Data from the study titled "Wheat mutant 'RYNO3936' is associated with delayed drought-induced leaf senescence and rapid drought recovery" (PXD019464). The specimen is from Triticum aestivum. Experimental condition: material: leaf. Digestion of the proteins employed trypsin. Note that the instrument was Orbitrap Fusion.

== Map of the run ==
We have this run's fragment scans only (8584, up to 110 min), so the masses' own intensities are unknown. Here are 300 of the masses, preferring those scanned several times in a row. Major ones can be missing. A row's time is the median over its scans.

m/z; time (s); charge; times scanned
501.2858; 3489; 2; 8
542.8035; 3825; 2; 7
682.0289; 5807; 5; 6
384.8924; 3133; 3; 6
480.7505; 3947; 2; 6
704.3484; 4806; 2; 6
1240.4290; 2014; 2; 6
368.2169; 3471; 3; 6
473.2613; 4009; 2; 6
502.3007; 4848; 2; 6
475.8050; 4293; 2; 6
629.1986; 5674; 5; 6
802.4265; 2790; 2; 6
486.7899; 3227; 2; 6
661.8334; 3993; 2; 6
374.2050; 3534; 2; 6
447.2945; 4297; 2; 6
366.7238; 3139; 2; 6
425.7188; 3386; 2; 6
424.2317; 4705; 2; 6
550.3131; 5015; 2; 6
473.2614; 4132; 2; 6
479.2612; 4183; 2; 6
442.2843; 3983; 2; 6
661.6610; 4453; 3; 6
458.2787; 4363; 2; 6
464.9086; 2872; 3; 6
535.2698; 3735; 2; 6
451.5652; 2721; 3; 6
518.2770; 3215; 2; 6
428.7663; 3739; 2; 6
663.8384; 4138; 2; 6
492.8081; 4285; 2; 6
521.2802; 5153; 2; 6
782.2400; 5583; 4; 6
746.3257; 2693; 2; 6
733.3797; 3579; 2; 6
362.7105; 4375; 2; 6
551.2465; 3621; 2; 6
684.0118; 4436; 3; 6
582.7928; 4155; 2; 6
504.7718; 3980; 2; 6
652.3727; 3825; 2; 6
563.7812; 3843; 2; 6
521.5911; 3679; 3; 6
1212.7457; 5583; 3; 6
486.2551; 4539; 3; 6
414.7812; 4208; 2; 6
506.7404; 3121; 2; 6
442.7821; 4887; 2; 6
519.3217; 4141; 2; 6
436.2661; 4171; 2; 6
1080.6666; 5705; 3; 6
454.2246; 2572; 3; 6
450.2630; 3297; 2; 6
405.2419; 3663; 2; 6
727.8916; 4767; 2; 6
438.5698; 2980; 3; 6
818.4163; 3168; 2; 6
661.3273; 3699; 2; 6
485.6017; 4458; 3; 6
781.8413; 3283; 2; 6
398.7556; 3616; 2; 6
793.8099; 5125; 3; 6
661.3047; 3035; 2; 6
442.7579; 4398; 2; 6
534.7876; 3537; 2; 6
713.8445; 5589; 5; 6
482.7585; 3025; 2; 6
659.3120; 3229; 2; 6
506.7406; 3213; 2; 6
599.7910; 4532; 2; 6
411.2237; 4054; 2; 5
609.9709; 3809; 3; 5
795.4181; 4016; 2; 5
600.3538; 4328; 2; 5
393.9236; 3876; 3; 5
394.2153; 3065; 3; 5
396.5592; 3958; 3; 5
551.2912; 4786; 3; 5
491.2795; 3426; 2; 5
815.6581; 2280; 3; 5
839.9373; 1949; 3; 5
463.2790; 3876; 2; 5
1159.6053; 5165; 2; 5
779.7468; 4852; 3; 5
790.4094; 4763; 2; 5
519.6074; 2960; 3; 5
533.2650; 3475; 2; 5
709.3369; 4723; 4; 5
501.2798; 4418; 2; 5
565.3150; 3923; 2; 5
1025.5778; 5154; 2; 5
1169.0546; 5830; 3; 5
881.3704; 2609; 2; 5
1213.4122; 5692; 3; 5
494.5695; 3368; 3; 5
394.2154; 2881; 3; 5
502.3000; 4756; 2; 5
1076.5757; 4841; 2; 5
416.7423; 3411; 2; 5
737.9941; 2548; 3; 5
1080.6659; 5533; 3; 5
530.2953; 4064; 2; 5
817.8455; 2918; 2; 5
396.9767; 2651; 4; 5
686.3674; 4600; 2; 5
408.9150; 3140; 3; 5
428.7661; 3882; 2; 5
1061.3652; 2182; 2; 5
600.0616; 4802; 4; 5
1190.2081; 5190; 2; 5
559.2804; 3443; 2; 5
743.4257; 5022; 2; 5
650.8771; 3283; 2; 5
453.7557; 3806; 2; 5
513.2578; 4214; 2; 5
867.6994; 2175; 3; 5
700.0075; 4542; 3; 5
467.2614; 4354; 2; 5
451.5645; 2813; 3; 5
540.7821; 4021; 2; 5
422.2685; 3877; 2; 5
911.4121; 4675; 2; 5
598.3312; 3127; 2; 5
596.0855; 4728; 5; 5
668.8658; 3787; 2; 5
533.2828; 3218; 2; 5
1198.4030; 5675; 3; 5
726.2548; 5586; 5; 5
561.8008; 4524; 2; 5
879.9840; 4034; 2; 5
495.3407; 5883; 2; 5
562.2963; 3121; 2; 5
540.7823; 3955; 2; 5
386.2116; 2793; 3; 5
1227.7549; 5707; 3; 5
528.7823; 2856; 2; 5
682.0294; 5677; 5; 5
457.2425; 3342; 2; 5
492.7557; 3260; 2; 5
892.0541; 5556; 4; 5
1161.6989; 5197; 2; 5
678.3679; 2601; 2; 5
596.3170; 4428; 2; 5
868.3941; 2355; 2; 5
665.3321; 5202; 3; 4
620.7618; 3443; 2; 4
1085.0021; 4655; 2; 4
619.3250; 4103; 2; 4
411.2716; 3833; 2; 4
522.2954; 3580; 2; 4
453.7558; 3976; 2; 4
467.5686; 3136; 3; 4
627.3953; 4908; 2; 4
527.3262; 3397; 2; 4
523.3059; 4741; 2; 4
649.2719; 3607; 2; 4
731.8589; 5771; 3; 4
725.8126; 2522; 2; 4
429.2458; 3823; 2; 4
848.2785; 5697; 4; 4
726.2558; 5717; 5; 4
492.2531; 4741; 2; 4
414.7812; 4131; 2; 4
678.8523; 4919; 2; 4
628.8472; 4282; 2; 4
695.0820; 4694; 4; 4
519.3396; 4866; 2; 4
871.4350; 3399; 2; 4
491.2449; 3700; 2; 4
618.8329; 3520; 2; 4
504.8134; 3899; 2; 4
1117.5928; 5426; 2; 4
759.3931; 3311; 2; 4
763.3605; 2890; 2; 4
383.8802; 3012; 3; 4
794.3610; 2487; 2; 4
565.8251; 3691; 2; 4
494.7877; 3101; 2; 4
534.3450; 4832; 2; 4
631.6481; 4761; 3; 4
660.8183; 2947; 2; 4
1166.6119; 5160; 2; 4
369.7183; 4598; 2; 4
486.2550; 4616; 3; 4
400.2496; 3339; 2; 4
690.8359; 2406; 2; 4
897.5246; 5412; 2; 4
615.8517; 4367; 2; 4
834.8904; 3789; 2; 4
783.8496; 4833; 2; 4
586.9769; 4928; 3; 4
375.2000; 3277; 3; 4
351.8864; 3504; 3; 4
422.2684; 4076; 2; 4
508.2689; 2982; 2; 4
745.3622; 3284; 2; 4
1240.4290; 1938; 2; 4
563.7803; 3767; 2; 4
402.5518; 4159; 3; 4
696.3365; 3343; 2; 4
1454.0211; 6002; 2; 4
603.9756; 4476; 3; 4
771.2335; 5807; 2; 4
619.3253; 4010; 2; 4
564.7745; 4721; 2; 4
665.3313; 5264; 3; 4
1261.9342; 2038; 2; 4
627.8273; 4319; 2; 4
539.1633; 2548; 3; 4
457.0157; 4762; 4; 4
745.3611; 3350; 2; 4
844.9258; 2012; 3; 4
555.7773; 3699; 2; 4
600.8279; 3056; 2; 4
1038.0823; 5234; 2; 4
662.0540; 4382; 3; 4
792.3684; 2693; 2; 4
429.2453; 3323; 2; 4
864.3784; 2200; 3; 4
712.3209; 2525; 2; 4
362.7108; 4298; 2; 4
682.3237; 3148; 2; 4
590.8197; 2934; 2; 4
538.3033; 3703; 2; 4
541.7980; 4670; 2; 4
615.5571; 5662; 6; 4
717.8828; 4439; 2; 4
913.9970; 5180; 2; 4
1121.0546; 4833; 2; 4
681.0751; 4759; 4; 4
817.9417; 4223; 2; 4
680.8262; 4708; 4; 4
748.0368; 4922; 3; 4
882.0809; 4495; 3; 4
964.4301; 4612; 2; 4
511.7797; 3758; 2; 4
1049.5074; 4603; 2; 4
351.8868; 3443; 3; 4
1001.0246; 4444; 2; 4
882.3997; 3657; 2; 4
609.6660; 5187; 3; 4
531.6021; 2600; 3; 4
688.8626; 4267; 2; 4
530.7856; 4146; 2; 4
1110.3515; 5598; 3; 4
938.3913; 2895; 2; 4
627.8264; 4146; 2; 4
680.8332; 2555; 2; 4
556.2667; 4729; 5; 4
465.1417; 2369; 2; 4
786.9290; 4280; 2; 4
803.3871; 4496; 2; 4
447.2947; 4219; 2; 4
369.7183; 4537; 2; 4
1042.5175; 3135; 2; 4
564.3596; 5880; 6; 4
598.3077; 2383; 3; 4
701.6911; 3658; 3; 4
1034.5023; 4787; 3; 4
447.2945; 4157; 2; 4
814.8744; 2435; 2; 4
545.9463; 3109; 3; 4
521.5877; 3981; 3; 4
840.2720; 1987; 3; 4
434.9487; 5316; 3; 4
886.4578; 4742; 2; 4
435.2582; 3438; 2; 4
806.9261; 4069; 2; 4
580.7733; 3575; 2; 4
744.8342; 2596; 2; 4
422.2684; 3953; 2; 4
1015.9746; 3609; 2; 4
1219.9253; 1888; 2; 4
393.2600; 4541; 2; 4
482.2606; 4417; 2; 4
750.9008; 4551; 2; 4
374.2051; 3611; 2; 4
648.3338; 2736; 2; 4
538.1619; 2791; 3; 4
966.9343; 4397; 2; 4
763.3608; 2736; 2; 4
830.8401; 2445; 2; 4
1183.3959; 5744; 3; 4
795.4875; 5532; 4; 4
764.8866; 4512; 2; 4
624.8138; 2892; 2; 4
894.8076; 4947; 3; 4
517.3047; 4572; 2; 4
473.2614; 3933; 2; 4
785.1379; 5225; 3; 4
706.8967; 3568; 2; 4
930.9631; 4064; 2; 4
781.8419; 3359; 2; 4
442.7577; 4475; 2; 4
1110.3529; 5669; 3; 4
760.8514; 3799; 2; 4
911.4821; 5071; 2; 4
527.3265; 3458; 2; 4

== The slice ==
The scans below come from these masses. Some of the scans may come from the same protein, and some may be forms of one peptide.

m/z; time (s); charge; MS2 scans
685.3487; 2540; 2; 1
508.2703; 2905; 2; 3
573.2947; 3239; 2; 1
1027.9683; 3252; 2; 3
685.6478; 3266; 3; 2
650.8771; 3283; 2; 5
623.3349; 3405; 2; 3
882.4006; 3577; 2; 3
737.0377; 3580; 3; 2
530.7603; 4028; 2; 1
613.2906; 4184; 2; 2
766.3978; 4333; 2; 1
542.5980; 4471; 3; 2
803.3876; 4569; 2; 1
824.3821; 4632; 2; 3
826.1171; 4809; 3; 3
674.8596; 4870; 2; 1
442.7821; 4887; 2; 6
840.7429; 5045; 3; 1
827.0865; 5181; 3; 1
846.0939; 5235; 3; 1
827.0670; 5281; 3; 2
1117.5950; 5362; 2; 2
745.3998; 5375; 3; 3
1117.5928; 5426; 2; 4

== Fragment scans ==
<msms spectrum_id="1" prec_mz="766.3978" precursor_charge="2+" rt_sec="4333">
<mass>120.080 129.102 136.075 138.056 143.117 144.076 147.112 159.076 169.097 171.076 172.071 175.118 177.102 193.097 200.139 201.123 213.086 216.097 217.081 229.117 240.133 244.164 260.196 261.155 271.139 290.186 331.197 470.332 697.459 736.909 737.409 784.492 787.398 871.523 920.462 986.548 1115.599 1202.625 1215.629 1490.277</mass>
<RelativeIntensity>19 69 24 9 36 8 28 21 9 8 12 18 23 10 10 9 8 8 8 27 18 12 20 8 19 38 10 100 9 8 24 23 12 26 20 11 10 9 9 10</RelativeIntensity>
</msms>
Call: LDTSEDSSGAVPLLK (99%)
From: GrpE protein homolog (LOC123111628, A0A3B6LKT1)
Fragment assignments:
129.102	y1-H2O
147.112	y1
201.123	a2
216.097	internal SGA
229.117	b2
260.196	y2
470.332	y4
697.459	y7
784.492	y8
871.523	y9
986.548	y10
1115.599	y11
1202.625	y12

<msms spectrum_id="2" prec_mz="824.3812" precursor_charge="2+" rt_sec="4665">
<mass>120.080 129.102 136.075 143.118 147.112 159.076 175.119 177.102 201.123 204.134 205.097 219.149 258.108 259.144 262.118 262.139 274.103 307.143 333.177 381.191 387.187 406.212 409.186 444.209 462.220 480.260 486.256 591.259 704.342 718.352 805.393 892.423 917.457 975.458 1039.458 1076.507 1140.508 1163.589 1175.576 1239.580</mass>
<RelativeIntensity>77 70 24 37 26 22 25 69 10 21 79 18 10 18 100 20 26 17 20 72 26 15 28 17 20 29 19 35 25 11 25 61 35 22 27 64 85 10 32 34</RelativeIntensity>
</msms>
Call: GFGFVTM[+15.9949]STIEEADK (99%)
From: RRM domain-containing protein (CFC21_109206, A0A9R1MK49)
Fragment assignments:
120.080	F immonium
129.102	y1-H2O
147.112	y1
177.102	a2
201.123	internal VT
205.097	b2
262.118	b3
262.139	y2
333.177	y3
381.191	a4
409.186	b4
444.209	y4-H2O
462.220	y4
591.259	y5
704.342	y6
805.393	y7
892.423	y8
975.458	y9-CH4SO
1039.458	y9
1076.507	y10-CH4SO
1140.508	y10
1175.576	y11-CH4SO
1239.580	y11

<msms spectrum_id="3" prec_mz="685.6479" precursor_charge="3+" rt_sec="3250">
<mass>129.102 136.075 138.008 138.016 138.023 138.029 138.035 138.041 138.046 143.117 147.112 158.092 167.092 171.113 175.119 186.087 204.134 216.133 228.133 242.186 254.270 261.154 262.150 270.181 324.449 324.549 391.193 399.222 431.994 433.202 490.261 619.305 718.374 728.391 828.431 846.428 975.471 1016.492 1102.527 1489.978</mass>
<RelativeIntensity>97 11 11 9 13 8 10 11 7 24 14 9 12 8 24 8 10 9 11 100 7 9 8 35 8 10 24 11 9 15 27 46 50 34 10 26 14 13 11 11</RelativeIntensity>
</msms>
Call: STQSYQGGEAAEQVEVTDR (90%)
From: Dehydrin COR410 (COR410, P46524)
Fragment assignments:
136.075	Y immonium
158.092	y1-NH3
175.119	y1
391.193	y3
490.261	y4
619.305	y5
718.374	y6
846.428	y7
975.471	y8

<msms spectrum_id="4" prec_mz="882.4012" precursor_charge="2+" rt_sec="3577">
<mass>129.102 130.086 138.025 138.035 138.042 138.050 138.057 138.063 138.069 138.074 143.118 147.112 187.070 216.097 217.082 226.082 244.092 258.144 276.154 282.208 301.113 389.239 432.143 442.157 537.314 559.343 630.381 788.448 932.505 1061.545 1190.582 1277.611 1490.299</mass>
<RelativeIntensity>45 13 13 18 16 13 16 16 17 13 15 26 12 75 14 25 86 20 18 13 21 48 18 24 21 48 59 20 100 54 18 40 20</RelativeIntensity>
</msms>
Call: NEGGESEEGSSAAGLLEK (99%)
From: RanBD1 domain-containing protein (LOC123052691, W4ZLP9)
Fragment assignments:
129.102	y1-H2O
130.086	y1-NH3
147.112	y1
187.070	internal EG
216.097	a2
217.082	internal ES
226.082	b2-H2O
244.092	b2
258.144	y2-H2O
276.154	y2
301.113	b3
389.239	y3
559.343	y5
630.381	y6
788.448	y8
932.505	y10
1061.545	y11
1190.582	y12
1277.611	y13

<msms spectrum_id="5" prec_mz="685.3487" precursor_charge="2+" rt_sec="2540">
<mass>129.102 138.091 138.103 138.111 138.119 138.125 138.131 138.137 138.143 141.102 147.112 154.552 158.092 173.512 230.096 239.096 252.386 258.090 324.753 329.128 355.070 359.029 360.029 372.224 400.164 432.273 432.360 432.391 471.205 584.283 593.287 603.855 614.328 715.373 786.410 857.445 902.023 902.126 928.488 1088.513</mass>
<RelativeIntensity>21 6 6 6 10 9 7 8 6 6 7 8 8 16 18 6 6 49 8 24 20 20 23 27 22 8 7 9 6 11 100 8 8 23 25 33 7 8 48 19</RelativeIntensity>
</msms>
Call: LAPC[+57.0215]AAATQNPGAK (99%)
From: Bifunctional inhibitor/plant lipid transfer protein/seed storage helical domain-containing protein (CFC21_048765, A0A9R1G0D6)
Fragment assignments:
129.102	y1-H2O
147.112	y1
230.096	internal PC[+57.0215]-CO
258.090	internal PC[+57.0215]
329.128	internal APC[+57.0215]
372.224	y4
400.164	internal APC[+57.0215]A
471.205	internal PC[+57.0215]AAA
584.283	b6
593.287	y12^2+
614.328	y6
715.373	y7
786.410	y8
857.445	y9
928.488	y10
1088.513	y11

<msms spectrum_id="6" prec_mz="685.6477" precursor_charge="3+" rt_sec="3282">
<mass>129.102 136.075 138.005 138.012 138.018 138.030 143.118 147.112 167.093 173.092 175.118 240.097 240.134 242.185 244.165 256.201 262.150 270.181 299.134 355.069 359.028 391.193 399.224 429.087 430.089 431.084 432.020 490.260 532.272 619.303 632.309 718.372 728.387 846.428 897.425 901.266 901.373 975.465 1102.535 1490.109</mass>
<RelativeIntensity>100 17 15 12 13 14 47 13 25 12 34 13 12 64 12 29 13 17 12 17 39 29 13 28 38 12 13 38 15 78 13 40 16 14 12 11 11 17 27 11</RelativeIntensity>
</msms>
The same precursor as scan 3. Shared peaks include that scan's y1, y3, y4, y5, y6, y7 and y8.
Call: STQSYQGGEAAEQVEVTDR (90%)
From: Dehydrin COR410 (COR410, P46524)
Fragment assignments:
136.075	Y immonium
175.118	y1
299.134	b3-H2O
391.193	y3
490.260	y4
619.303	y5
718.372	y6
846.428	y7
975.465	y8

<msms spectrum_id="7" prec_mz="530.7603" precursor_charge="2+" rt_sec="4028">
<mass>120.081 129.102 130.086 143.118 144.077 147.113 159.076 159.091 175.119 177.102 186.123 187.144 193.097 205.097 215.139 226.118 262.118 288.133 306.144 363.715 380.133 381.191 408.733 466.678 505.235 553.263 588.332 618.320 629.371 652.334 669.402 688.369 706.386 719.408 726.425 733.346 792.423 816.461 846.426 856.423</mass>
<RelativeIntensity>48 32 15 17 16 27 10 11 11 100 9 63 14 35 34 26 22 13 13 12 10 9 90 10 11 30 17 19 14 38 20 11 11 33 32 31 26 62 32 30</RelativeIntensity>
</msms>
Call: GFGFVTM[+15.9949]ASK (99%)
From: RRM domain-containing protein (CFC21_109206, A0A9R1MK49)
Fragment assignments:
120.081	F immonium
129.102	y1-H2O
130.086	y1-NH3
147.113	y1
177.102	a2
205.097	b2
262.118	b3
553.263	y5
588.332	y6-CH4SO
652.334	y6
792.423	y8-CH4SO
856.423	y8

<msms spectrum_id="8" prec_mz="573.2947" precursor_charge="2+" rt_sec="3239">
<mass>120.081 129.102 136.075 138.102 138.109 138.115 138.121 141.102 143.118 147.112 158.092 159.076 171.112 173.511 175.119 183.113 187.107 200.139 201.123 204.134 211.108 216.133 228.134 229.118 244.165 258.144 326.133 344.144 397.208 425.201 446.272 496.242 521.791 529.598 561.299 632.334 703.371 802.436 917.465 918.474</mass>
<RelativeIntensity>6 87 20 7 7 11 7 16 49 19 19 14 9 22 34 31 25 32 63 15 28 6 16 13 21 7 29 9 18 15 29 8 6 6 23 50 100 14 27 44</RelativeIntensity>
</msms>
Call: EVDVAADGTIR (99%)
From: Calmodulin (CaM13-7A, A0A3B6RKI0)
Fragment assignments:
143.118	internal VA-CO
158.092	y1-NH3
159.076	internal GT
171.112	internal VA
175.119	y1
201.123	a2
211.108	b2-H2O
229.118	b2
326.133	b3-H2O
344.144	b3
425.201	b4-H2O
446.272	y4
496.242	b5-H2O
561.299	y5
632.334	y6
703.371	y7
802.436	y8
917.465	y9

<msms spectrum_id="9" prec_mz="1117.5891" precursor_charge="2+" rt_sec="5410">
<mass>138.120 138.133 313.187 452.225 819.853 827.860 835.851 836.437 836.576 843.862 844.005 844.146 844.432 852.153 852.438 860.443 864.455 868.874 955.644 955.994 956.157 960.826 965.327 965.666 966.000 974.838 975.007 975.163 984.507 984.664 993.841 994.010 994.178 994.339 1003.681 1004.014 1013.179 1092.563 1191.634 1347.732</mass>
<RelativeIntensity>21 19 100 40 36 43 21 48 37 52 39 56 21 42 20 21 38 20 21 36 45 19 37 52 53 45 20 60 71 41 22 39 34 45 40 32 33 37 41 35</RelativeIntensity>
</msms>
Call: LAQLFDQAGVVEVAEVIYNR (90%)
From: RRM domain-containing protein (CFC21_109206, A0A9R1MK49)
Fragment assignments:
313.187	b3
452.225	y3
864.455	y7
1092.563	y9
1191.634	y10
1347.732	y12

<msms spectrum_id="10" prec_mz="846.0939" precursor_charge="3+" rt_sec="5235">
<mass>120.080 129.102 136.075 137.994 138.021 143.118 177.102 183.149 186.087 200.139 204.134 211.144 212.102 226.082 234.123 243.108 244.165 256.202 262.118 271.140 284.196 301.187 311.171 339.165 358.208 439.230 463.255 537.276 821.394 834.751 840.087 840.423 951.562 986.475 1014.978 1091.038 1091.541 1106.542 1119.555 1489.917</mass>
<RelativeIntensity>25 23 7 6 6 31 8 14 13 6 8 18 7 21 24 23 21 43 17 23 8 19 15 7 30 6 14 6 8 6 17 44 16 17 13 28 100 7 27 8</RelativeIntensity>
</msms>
Call: [+57.0215]-QGIPLITDRFDSLEQLDEFSR (35%)
From: Cytochrome b559 subunit alpha (psbE, P69386), if the peptide is right
Fragment assignments:
120.080	F immonium
186.087	b1
226.082	b2-NH3
243.108	b2
339.165	b3-NH3
821.394	y13^2+
840.087	prec-H2O^3+
840.423	prec-NH3^3+
1091.038	y18^2+

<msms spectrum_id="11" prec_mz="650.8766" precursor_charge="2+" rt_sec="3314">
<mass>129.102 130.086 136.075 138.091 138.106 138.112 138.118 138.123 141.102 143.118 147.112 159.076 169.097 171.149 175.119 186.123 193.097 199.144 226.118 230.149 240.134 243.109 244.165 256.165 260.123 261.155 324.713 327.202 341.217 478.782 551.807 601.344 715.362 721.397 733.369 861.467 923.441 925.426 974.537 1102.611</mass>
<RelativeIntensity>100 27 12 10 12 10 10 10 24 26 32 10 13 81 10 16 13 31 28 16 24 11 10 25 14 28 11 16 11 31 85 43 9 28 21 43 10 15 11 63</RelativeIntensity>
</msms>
Call: VVGAIKEELTNK (99%)
From: Phloem sap 13 kDa protein 1 (LOC123182554, A0A3B5ZYU5)
Fragment assignments:
129.102	y1-H2O
130.086	y1-NH3
147.112	y1
171.149	a2
199.144	b2
256.165	b3
261.155	y2
327.202	b4
341.217	internal VGAI
551.807	y10^2+
601.344	y11^2+
715.362	y6-H2O
733.369	y6
861.467	y7
1102.611	y10

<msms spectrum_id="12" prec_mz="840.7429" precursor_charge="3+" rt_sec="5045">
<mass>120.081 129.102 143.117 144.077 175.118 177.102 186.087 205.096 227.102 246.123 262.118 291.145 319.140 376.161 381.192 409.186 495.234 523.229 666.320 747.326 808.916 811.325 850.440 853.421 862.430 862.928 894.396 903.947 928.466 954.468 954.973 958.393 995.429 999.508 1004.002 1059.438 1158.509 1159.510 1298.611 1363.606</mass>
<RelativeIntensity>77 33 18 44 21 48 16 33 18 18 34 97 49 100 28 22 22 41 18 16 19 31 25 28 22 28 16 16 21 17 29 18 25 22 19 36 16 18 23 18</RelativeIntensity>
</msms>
Call: GFGFVTM[+57.0215]STIEEADKAIETFNR (25%); [+57.0215]-GFGFVTMSTIEEADKAIETFNR (5%)
The site of the modification is ambiguous.
From: RRM domain-containing protein (CFC21_109206, A0A9R1MK49), if the peptide is right
Fragment assignments (best match):
120.081	F immonium
175.118	y1
177.102	a2
205.096	b2
262.118	b3
381.192	a4
409.186	b4
666.320	y5
850.440	y7
853.421	y15-H2O^2+
862.430	y15^2+
862.928	y15^2+ 13C

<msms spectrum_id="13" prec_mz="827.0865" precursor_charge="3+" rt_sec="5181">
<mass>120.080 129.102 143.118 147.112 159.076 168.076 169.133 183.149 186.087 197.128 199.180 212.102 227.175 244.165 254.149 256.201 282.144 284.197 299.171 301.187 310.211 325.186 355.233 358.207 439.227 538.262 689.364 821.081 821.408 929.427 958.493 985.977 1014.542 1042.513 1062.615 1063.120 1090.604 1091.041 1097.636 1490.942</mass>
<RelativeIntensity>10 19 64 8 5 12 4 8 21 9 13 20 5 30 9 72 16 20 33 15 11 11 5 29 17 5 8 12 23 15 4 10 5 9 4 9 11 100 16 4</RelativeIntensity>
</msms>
Call: QGIPLITDRFDSLEQLDEFSR (90%)
From: Cytochrome b559 subunit alpha (psbE, P69386)
Fragment assignments:
120.080	F immonium
168.076	b2-H2O
186.087	b2
282.144	b3-NH3
299.171	b3
538.262	y4
821.081	prec-H2O^3+
821.408	prec-H2O^3+ 13C
929.427	y15^2+
985.977	y16^2+
1042.513	y17^2+
1091.041	y18^2+

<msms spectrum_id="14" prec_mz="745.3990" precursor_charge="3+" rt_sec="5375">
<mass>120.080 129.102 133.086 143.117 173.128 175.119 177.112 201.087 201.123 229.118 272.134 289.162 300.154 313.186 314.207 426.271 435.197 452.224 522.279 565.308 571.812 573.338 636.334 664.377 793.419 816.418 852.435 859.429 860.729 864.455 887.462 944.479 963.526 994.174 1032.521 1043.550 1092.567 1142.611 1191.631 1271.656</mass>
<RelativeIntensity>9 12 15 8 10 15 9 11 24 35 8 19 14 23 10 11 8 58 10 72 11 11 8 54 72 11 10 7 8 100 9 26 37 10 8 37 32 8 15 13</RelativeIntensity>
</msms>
The same neutral mass as scan 9, at another charge. Shared peaks include that scan's b3, y3, y7, y9 and y10.
Call: LAQLFDQAGVVEVAEVIYNR (99%)
From: RRM domain-containing protein (CFC21_109206, A0A9R1MK49)
Fragment assignments:
120.080	F immonium
175.119	y1
201.087	internal AE
201.123	internal VE-CO
229.118	internal VE
272.134	y2-NH3
289.162	y2
300.154	internal EVA
313.186	b3
426.271	b4
435.197	y3-NH3
452.224	y3
565.308	y4
573.338	b5
664.377	y5
793.419	y6
816.418	b7
864.455	y7
887.462	b8
944.479	b9
963.526	y8
1043.550	b10
1092.567	y9
1142.611	b11
1191.631	y10
1271.656	b12

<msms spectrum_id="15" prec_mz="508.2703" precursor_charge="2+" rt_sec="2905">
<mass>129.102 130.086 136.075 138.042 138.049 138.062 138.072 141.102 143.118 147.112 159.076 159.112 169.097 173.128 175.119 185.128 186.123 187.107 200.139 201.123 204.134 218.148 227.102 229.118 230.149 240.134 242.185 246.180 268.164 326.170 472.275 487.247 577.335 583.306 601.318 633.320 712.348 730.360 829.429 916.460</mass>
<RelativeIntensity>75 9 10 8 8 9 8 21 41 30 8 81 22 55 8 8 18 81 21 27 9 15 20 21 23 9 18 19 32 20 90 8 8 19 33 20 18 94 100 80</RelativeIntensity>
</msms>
Call: VSVEEPEVK (99%)
From: Dehydrin COR410 (COR410, P46524)
Fragment assignments:
129.102	y1-H2O
130.086	y1-NH3
147.112	y1
159.112	a2
169.097	b2-H2O
187.107	b2
201.123	internal VE-CO
227.102	internal EP
229.118	internal VE
246.180	y2
268.164	b3-H2O
326.170	internal PEV
472.275	y4
583.306	y5-H2O
601.318	y5
712.348	y6-H2O
730.360	y6
829.429	y7
916.460	y8

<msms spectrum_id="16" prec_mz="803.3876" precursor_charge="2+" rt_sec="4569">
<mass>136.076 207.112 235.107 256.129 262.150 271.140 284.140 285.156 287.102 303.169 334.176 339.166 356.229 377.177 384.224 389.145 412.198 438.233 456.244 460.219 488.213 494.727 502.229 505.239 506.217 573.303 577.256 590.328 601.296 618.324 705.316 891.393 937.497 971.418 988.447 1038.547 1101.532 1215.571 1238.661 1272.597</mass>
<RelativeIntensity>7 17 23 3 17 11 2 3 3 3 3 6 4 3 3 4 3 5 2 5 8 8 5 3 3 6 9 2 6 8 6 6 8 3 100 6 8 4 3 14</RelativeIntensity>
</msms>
Call: AYVGNLPWQAEDSR (99%)
From: RRM domain-containing protein (CFC21_109206, A0A9R1MK49)
Fragment assignments:
136.076	Y immonium
207.112	a2
235.107	b2
262.150	y2
271.140	internal VGN
284.140	internal PW
285.156	internal GNL
334.176	b3
377.177	y3
384.224	internal VGNL
412.198	internal PWQ
488.213	b5-NH3
494.727	y8^2+
505.239	b5
506.217	y4
577.256	y5
590.328	a6
601.296	b6-NH3
618.324	b6
705.316	y6
891.393	y7
971.418	y8-NH3
988.447	y8
1101.532	y9
1215.571	y10
1272.597	y11

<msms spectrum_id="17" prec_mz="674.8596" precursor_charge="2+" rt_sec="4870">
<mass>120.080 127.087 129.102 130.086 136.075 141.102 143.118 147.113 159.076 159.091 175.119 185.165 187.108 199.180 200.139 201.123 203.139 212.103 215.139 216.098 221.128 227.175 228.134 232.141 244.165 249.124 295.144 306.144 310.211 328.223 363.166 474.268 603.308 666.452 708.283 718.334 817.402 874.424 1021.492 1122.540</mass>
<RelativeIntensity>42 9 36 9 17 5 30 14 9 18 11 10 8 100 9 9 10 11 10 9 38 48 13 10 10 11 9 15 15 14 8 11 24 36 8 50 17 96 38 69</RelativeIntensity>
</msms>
Call: LITFGVDELEGR (99%)
From: NAD(P)H-quinone oxidoreductase subunit S, chloroplastic (A0A3B5XW56)
Fragment assignments:
120.080	F immonium
175.119	y1
199.180	a2
215.139	internal IT
221.128	internal TF-CO
227.175	b2
232.141	y2
249.124	internal TF
306.144	internal TFG
310.211	b3-H2O
328.223	b3
474.268	y4
603.308	y5
718.334	y6
817.402	y7
874.424	y8
1021.492	y9
1122.540	y10

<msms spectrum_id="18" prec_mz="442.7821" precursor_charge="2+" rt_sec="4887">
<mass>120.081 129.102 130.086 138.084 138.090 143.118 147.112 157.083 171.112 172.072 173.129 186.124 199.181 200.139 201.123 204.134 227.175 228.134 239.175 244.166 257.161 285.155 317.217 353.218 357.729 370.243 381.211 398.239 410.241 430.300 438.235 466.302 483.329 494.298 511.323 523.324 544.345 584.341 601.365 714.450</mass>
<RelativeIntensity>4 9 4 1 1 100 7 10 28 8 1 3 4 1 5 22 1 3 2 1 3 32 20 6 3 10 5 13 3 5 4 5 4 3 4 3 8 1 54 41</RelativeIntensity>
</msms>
Call: GLLGNLLGK (99%)
From: Dehydrin COR410 (COR410, P46524)
Fragment assignments:
129.102	y1-H2O
130.086	y1-NH3
143.118	a2
147.112	y1
171.112	b2
172.072	internal GN
186.124	y2-H2O
199.181	internal LL-CO
200.139	internal NL-CO
204.134	y2
227.175	internal LL
228.134	internal NL
285.155	internal LGN
317.217	y3
357.729	y7^2+
398.239	internal LLGN
430.300	y4
438.235	b5-NH3
544.345	y5
584.341	y6-NH3
601.365	y6
714.450	y7

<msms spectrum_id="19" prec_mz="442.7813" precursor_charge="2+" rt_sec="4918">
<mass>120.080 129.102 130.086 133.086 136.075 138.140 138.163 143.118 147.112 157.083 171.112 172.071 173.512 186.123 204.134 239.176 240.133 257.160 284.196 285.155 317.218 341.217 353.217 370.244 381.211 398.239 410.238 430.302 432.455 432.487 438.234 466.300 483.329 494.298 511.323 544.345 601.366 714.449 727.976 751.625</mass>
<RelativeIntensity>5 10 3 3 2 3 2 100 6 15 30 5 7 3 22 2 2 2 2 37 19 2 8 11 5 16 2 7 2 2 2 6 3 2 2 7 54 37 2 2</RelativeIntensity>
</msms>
Same precursor as scan 18. The peaks in common include scan 18's b2, y1, y2, y3, y4, y5, y6 and y7.
Call: GLLGNLLGK (99%)
From: Dehydrin COR410 (COR410, P46524)
Fragment assignments:
129.102	y1-H2O
130.086	y1-NH3
143.118	a2
147.112	y1
171.112	b2
172.071	internal GN
186.123	y2-H2O
204.134	y2
284.196	b3
285.155	internal LGN
317.218	y3
341.217	b4
398.239	internal LLGN
430.302	y4
438.234	b5-NH3
544.345	y5
601.366	y6
714.449	y7

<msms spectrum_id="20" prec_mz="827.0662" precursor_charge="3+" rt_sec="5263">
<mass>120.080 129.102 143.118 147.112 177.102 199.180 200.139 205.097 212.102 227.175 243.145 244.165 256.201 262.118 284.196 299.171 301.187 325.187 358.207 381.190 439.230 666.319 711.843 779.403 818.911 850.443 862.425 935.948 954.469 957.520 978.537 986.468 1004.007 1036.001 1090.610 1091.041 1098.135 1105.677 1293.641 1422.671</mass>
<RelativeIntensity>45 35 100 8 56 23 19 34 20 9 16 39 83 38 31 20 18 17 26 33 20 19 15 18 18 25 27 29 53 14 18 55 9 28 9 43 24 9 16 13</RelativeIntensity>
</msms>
Relative to scan 2, the neutral mass is about 831.43 Da heavier. Recurring here: scan 2's b2 and b3. Moved by the same mass: scan 2's y1 to 978.537 (y8 here), y4 to 1293.641 (y11 here), y5 to 1422.671 (y12 here).
Call: GFGFVTM[+15.9949]STIEEADKAIETFNR (99%)
From: RRM domain-containing protein (CFC21_109206, A0A9R1MK49)
Fragment assignments:
120.080	F immonium
177.102	a2
200.139	internal KA
205.097	b2
262.118	b3
666.319	y5
711.843	y12^2+
779.403	y6
818.911	y14^2+
850.443	y7
862.425	y15^2+
935.948	y16^2+
954.469	y17-CH4SO^2+
978.537	y8
986.468	y17^2+
1004.007	y18-CH4SO^2+
1036.001	y18^2+
1293.641	y11
1422.671	y12

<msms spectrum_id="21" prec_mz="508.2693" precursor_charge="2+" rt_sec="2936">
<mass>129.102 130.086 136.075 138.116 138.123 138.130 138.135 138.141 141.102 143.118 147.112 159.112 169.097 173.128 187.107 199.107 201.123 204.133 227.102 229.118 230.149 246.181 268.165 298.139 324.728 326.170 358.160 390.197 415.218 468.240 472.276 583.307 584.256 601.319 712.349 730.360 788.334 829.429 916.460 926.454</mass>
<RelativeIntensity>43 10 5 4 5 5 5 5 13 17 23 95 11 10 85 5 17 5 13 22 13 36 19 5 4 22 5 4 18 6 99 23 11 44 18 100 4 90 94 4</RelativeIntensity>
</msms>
The same precursor as scan 15. The peaks in common include scan 15's b2, y1, y2, y4, y5, y6, y7 and y8.
Call: VSVEEPEVK (99%)
From: Dehydrin COR410 (COR410, P46524)
Fragment assignments:
129.102	y1-H2O
130.086	y1-NH3
147.112	y1
159.112	a2
169.097	b2-H2O
187.107	b2
199.107	internal EP-CO
201.123	internal VE-CO
227.102	internal EP
229.118	internal VE
246.181	y2
268.165	b3-H2O
326.170	internal PEV
358.160	internal VEE
415.218	b4
472.276	y4
583.307	y5-H2O
601.319	y5
712.349	y6-H2O
730.360	y6
829.429	y7
916.460	y8

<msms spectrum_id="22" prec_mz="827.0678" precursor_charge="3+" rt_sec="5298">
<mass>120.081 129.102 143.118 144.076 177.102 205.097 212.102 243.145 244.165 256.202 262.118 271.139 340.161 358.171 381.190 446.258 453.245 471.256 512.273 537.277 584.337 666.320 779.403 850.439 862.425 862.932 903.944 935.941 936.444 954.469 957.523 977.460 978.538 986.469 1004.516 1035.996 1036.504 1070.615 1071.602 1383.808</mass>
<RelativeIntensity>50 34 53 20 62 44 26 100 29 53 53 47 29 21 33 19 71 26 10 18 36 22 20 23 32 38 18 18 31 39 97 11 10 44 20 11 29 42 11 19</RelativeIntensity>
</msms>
Same precursor as scan 20. The peaks in common include scan 20's y5, y6, y7, y8, y15^2+, y16^2+, y17^2+ and y18^2+.
Call: GFGFVTM[+15.9949]STIEEADKAIETFNR (99%)
From: RRM domain-containing protein (CFC21_109206, A0A9R1MK49)
Fragment assignments:
120.081	F immonium
177.102	a2
205.097	b2
262.118	b3
537.277	y4
666.320	y5
779.403	y6
850.439	y7
862.425	y15^2+
862.932	y15^2+ 13C
903.944	y16-CH4SO^2+
935.941	y16^2+
936.444	y16^2+ 13C
954.469	y17-CH4SO^2+
977.460	y17-H2O^2+
978.538	y8
986.469	y17^2+
1035.996	y18^2+

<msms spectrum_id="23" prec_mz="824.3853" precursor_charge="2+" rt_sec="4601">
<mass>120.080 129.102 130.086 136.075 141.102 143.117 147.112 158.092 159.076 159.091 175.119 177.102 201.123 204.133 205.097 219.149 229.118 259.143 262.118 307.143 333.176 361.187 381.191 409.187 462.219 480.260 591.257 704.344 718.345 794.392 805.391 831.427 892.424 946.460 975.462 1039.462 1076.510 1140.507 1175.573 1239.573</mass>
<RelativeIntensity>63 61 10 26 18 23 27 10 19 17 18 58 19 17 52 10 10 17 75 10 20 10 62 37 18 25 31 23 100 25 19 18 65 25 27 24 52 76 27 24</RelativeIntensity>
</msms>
Same precursor as scan 2. The peaks in common include scan 2's y4, y5, y6, y7, y8, y9, y10 and y11.
Call: GFGFVTM[+15.9949]STIEEADK (99%)
From: RRM domain-containing protein (CFC21_109206, A0A9R1MK49)
Fragment assignments:
120.080	F immonium
129.102	y1-H2O
130.086	y1-NH3
147.112	y1
177.102	a2
201.123	internal VT
205.097	b2
262.118	b3
333.176	y3
381.191	a4
409.187	b4
462.219	y4
591.257	y5
704.344	y6
805.391	y7
892.424	y8
975.462	y9-CH4SO
1039.462	y9
1076.510	y10-CH4SO
1140.507	y10
1175.573	y11-CH4SO
1239.573	y11

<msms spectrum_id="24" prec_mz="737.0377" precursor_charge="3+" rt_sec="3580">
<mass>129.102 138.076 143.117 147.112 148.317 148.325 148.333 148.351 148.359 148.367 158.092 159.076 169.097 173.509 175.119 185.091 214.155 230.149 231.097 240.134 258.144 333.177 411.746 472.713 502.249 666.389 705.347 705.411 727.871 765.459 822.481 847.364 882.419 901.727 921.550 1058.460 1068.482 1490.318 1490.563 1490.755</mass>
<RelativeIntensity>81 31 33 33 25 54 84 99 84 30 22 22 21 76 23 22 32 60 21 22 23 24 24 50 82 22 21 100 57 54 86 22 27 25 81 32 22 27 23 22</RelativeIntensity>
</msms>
Call: VLRPAEVGVTEGGPSEEPEEK (90%)
From: GrpE protein homolog (LOC123111628, A0A3B6LKT1)
Fragment assignments:
129.102	y1-H2O
147.112	y1
258.144	y2-H2O
411.746	b8^2+
472.713	y8^2+
502.249	y4
666.389	b6
765.459	b7
822.481	b8
847.364	y7
921.550	b9
1058.460	y10

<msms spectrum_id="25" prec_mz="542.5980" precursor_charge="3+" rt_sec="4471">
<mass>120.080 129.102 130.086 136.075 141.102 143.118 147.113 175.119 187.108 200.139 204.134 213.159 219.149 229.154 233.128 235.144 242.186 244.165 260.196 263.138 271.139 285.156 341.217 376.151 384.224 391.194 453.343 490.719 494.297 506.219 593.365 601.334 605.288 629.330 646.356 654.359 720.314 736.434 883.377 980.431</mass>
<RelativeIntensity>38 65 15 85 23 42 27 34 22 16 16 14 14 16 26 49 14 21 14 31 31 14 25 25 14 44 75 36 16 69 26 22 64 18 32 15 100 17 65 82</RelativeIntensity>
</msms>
Call: VYVGNLPYDVDSER (99%)
From: RRM domain-containing protein (CFC21_109206, A0A9R1MK49)
Fragment assignments:
136.075	Y immonium
175.119	y1
235.144	a2
263.138	b2
271.139	internal VGN
285.156	internal GNL
376.151	internal PYD
384.224	internal VGNL
391.194	y3
490.719	y8^2+
506.219	y4
605.288	y5
629.330	b6-NH3
646.356	b6
720.314	y6
883.377	y7
980.431	y8

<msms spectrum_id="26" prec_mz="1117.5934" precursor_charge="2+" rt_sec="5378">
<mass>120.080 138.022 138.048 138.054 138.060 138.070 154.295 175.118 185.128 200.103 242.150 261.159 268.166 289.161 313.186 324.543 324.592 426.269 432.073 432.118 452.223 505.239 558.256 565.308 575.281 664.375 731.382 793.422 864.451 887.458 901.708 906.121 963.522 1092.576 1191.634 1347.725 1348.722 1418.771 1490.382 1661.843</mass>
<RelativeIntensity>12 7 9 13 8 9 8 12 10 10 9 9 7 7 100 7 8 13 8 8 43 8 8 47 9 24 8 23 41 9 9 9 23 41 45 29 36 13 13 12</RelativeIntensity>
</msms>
The same neutral mass as scan 14, at another charge and at about the same time. The peaks in common include scan 14's y2, y3, y4, y5, y6, y7, y8 and y10.
Call: LAQLFDQAGVVEVAEVIYNR (99%)
From: RRM domain-containing protein (CFC21_109206, A0A9R1MK49)
Fragment assignments:
120.080	F immonium
175.118	y1
185.128	b2
200.103	internal AQ
242.150	internal QL
261.159	internal LF
289.161	y2
313.186	b3
426.269	b4
452.223	y3
565.308	y4
664.375	y5
793.422	y6
864.451	y7
887.458	b8
963.522	y8
1191.634	y10
1347.725	y12
1348.722	y12 13C
1418.771	y13
1661.843	y15

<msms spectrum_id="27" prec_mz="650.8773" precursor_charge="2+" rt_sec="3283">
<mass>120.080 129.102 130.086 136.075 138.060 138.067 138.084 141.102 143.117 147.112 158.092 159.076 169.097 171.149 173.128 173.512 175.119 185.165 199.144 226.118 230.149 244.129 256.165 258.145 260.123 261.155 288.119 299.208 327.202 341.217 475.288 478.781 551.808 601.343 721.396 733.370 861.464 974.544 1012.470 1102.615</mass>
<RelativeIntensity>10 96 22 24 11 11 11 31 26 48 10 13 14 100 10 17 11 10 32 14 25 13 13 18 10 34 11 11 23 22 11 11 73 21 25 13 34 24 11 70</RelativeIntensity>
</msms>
The same precursor as scan 11. Shared peaks include that scan's b4, y1, y2, y6, y7, y10, y10^2+ and y11^2+.
Call: VVGAIKEELTNK (99%)
From: Phloem sap 13 kDa protein 1 (LOC123182554, A0A3B5ZYU5)
Fragment assignments:
129.102	y1-H2O
130.086	y1-NH3
147.112	y1
171.149	a2
199.144	b2
230.149	internal KE-CO
244.129	y2-NH3
256.165	b3
258.145	internal KE
261.155	y2
299.208	a4
327.202	b4
341.217	internal VGAI
475.288	y4
551.808	y10^2+
601.343	y11^2+
733.370	y6
861.464	y7
974.544	y8
1102.615	y10

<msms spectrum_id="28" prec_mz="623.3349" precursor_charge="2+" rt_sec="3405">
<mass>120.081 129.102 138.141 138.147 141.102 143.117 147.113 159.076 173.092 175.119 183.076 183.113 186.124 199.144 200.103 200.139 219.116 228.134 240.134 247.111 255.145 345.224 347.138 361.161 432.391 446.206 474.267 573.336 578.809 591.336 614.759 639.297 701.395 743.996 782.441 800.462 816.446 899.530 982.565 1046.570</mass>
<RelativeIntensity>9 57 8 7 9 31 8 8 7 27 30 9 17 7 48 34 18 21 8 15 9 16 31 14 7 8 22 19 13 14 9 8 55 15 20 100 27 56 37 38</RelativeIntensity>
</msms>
Call: AQM[+15.9949]VVQVEAVR (99%)
From: Nucleoid-associated protein (LOC123132479, A0A9R1I7H7)
Fragment assignments:
175.119	y1
183.076	b2-NH3
199.144	internal VV
200.103	b2
200.139	internal VQ-CO
219.116	internal M[+15.9949]V-CO
228.134	internal VQ
247.111	internal M[+15.9949]V
345.224	y3
347.138	b3
446.206	b4
474.267	y4
573.336	y5
578.809	y10-H2O^2+
591.336	prec-CH4SO^2+
701.395	y6
800.462	y7
899.530	y8
982.565	y9-CH4SO
1046.570	y9

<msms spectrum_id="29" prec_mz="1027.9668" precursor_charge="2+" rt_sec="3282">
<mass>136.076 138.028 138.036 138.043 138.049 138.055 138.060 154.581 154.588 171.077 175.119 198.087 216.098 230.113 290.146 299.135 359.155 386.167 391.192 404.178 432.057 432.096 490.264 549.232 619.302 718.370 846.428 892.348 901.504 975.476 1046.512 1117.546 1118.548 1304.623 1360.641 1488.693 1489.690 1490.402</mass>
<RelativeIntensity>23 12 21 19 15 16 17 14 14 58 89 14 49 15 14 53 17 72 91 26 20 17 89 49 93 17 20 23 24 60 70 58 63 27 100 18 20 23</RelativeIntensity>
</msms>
Same neutral mass as scan 6, at another charge and at about the same time. The peaks in common include scan 6's y1, y3, y4, y5, y6, y7 and y8.
Call: STQSYQGGEAAEQVEVTDR (99%)
From: Dehydrin COR410 (COR410, P46524)
Fragment assignments:
136.076	Y immonium
171.077	b2-H2O
175.119	y1
198.087	internal QS-H2O
216.098	internal QS
230.113	internal TQ
290.146	y2
299.135	b3-H2O
386.167	b4-H2O
391.192	y3
404.178	b4
490.264	y4
549.232	b5-H2O
619.302	y5
718.370	y6
846.428	y7
975.476	y8
1046.512	y9
1117.546	y10
1118.548	y10 13C
1360.641	y13
1488.693	y14
1489.690	y14 13C

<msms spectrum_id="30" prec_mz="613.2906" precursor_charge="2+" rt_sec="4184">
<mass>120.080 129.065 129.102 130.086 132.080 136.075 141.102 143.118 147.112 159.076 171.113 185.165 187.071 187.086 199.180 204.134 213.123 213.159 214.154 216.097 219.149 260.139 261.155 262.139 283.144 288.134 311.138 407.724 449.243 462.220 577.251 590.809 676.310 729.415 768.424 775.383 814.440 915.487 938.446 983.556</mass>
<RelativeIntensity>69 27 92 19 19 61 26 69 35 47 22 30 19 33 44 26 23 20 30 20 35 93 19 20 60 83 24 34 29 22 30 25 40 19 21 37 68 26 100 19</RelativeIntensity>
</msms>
Call: TWYVVDAEDK (99%)
From: Large ribosomal subunit protein uL13c (A0A3B6GYN3)
Fragment assignments:
129.102	y1-H2O
130.086	y1-NH3
136.075	Y immonium
147.112	y1
260.139	a2
262.139	y2
288.134	b2
462.220	y4
577.251	y5
676.310	y6
775.383	y7
938.446	y8

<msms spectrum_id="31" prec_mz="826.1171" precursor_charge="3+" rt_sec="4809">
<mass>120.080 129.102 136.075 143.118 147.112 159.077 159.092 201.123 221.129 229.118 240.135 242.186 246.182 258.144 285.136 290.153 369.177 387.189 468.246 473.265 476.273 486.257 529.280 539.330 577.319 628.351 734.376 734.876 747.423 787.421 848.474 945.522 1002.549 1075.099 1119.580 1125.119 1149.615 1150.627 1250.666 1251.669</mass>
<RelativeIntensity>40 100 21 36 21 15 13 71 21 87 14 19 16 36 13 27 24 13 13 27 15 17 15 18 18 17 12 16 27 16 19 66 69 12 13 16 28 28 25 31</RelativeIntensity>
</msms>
Call: VETGVIKPGM[+15.9949]VVTFGPTGLTTEVK (95%)
From: Elongation factor 1-alpha (TEF1, Q03033)
Fragment assignments:
120.080	F immonium
129.102	y1-H2O
147.112	y1
159.077	internal TG
201.123	a2
229.118	b2
240.135	internal TGV-H2O
242.186	internal IK
246.182	y2
258.144	internal TGV
369.177	b4-H2O
387.189	b4
468.246	b5-H2O
473.265	y9^2+
476.273	y4
486.257	b5
577.319	y5
747.423	y7
848.474	y8
945.522	y9
1002.549	y10
1149.615	y11
1150.627	y11 13C
1250.666	y12
1251.669	y12 13C

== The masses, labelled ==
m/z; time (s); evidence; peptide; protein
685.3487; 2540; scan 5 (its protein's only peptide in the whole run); LAPC[+57.0215]AAATQNPGAK; Bifunctional inhibitor/plant lipid transfer protein/seed storage helical domain-containing protein (A0A9R1G0D6) (rests on one peptide)
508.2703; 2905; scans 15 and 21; VSVEEPEVK; COR410
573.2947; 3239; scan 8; EVDVAADGTIR; CaM13-7A
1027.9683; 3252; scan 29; STQSYQGGEAAEQVEVTDR; COR410
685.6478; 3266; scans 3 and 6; STQSYQGGEAAEQVEVTDR; COR410
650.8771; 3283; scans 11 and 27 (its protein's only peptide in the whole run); VVGAIKEELTNK; Phloem sap 13 kDa protein 1 (A0A3B5ZYU5) (rests on one peptide)
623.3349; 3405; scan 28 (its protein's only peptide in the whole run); AQM[+15.9949]VVQVEAVR; Nucleoid-associated protein (A0A9R1I7H7) (rests on one peptide)
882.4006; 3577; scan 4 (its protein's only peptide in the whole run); NEGGESEEGSSAAGLLEK; RanBD1 domain-containing protein (W4ZLP9) (rests on one peptide)
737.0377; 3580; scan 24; VLRPAEVGVTEGGPSEEPEEK; GrpE protein homolog (A0A3B6LKT1)
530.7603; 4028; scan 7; GFGFVTM[+15.9949]ASK; RRM domain-containing protein (A0A9R1MK49)
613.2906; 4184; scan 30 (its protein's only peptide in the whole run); TWYVVDAEDK; Large ribosomal subunit protein uL13c (A0A3B6GYN3) (rests on one peptide)
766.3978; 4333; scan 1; LDTSEDSSGAVPLLK; GrpE protein homolog (A0A3B6LKT1)
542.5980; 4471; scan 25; VYVGNLPYDVDSER; RRM domain-containing protein (A0A9R1MK49)
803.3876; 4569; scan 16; AYVGNLPWQAEDSR; RRM domain-containing protein (A0A9R1MK49)
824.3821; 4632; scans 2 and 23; GFGFVTM[+15.9949]STIEEADK; RRM domain-containing protein (A0A9R1MK49)
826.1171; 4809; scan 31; VETGVIKPGM[+15.9949]VVTFGPTGLTTEVK; TEF1
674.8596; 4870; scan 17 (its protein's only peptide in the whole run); LITFGVDELEGR; NAD(P)H-quinone oxidoreductase subunit S, chloroplastic (A0A3B5XW56) (rests on one peptide)
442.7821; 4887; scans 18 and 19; GLLGNLLGK; COR410
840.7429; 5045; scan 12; GFGFVTM[+57.0215]STIEEADKAIETFNR (only a guess); RRM domain-containing protein (A0A9R1MK49), if the peptide is right
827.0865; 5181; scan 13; QGIPLITDRFDSLEQLDEFSR; psbE
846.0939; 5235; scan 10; [+57.0215]-QGIPLITDRFDSLEQLDEFSR (only a guess); psbE, if the peptide is right
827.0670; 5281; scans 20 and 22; GFGFVTM[+15.9949]STIEEADKAIETFNR; RRM domain-containing protein (A0A9R1MK49)
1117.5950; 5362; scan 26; LAQLFDQAGVVEVAEVIYNR; RRM domain-containing protein (A0A9R1MK49)
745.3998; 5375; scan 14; LAQLFDQAGVVEVAEVIYNR; RRM domain-containing protein (A0A9R1MK49)
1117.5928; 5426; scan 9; LAQLFDQAGVVEVAEVIYNR; RRM domain-containing protein (A0A9R1MK49)

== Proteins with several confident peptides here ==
- Scans 1 and 24: 2 peptides of GrpE protein homolog (LOC123111628, A0A3B6LKT1). These scans cover residues 196-210 and 277-297 of its 301 residues.
- Scans 2, 7, 9, 14, 16, 20, 22, 23, 25 and 26: 6 peptides of RRM domain-containing protein (CFC21_109206, A0A9R1MK49). These scans cover residues 107-140, 147-168, 201-214 and 241-250 of its 283 residues. Scan 12 may belong here too.
- Scans 3, 6, 15, 18, 19, 21 and 29: 3 peptides of Dehydrin COR410 (COR410, P46524). These scans cover residues 6-33 and 53-61 of its 262 residues.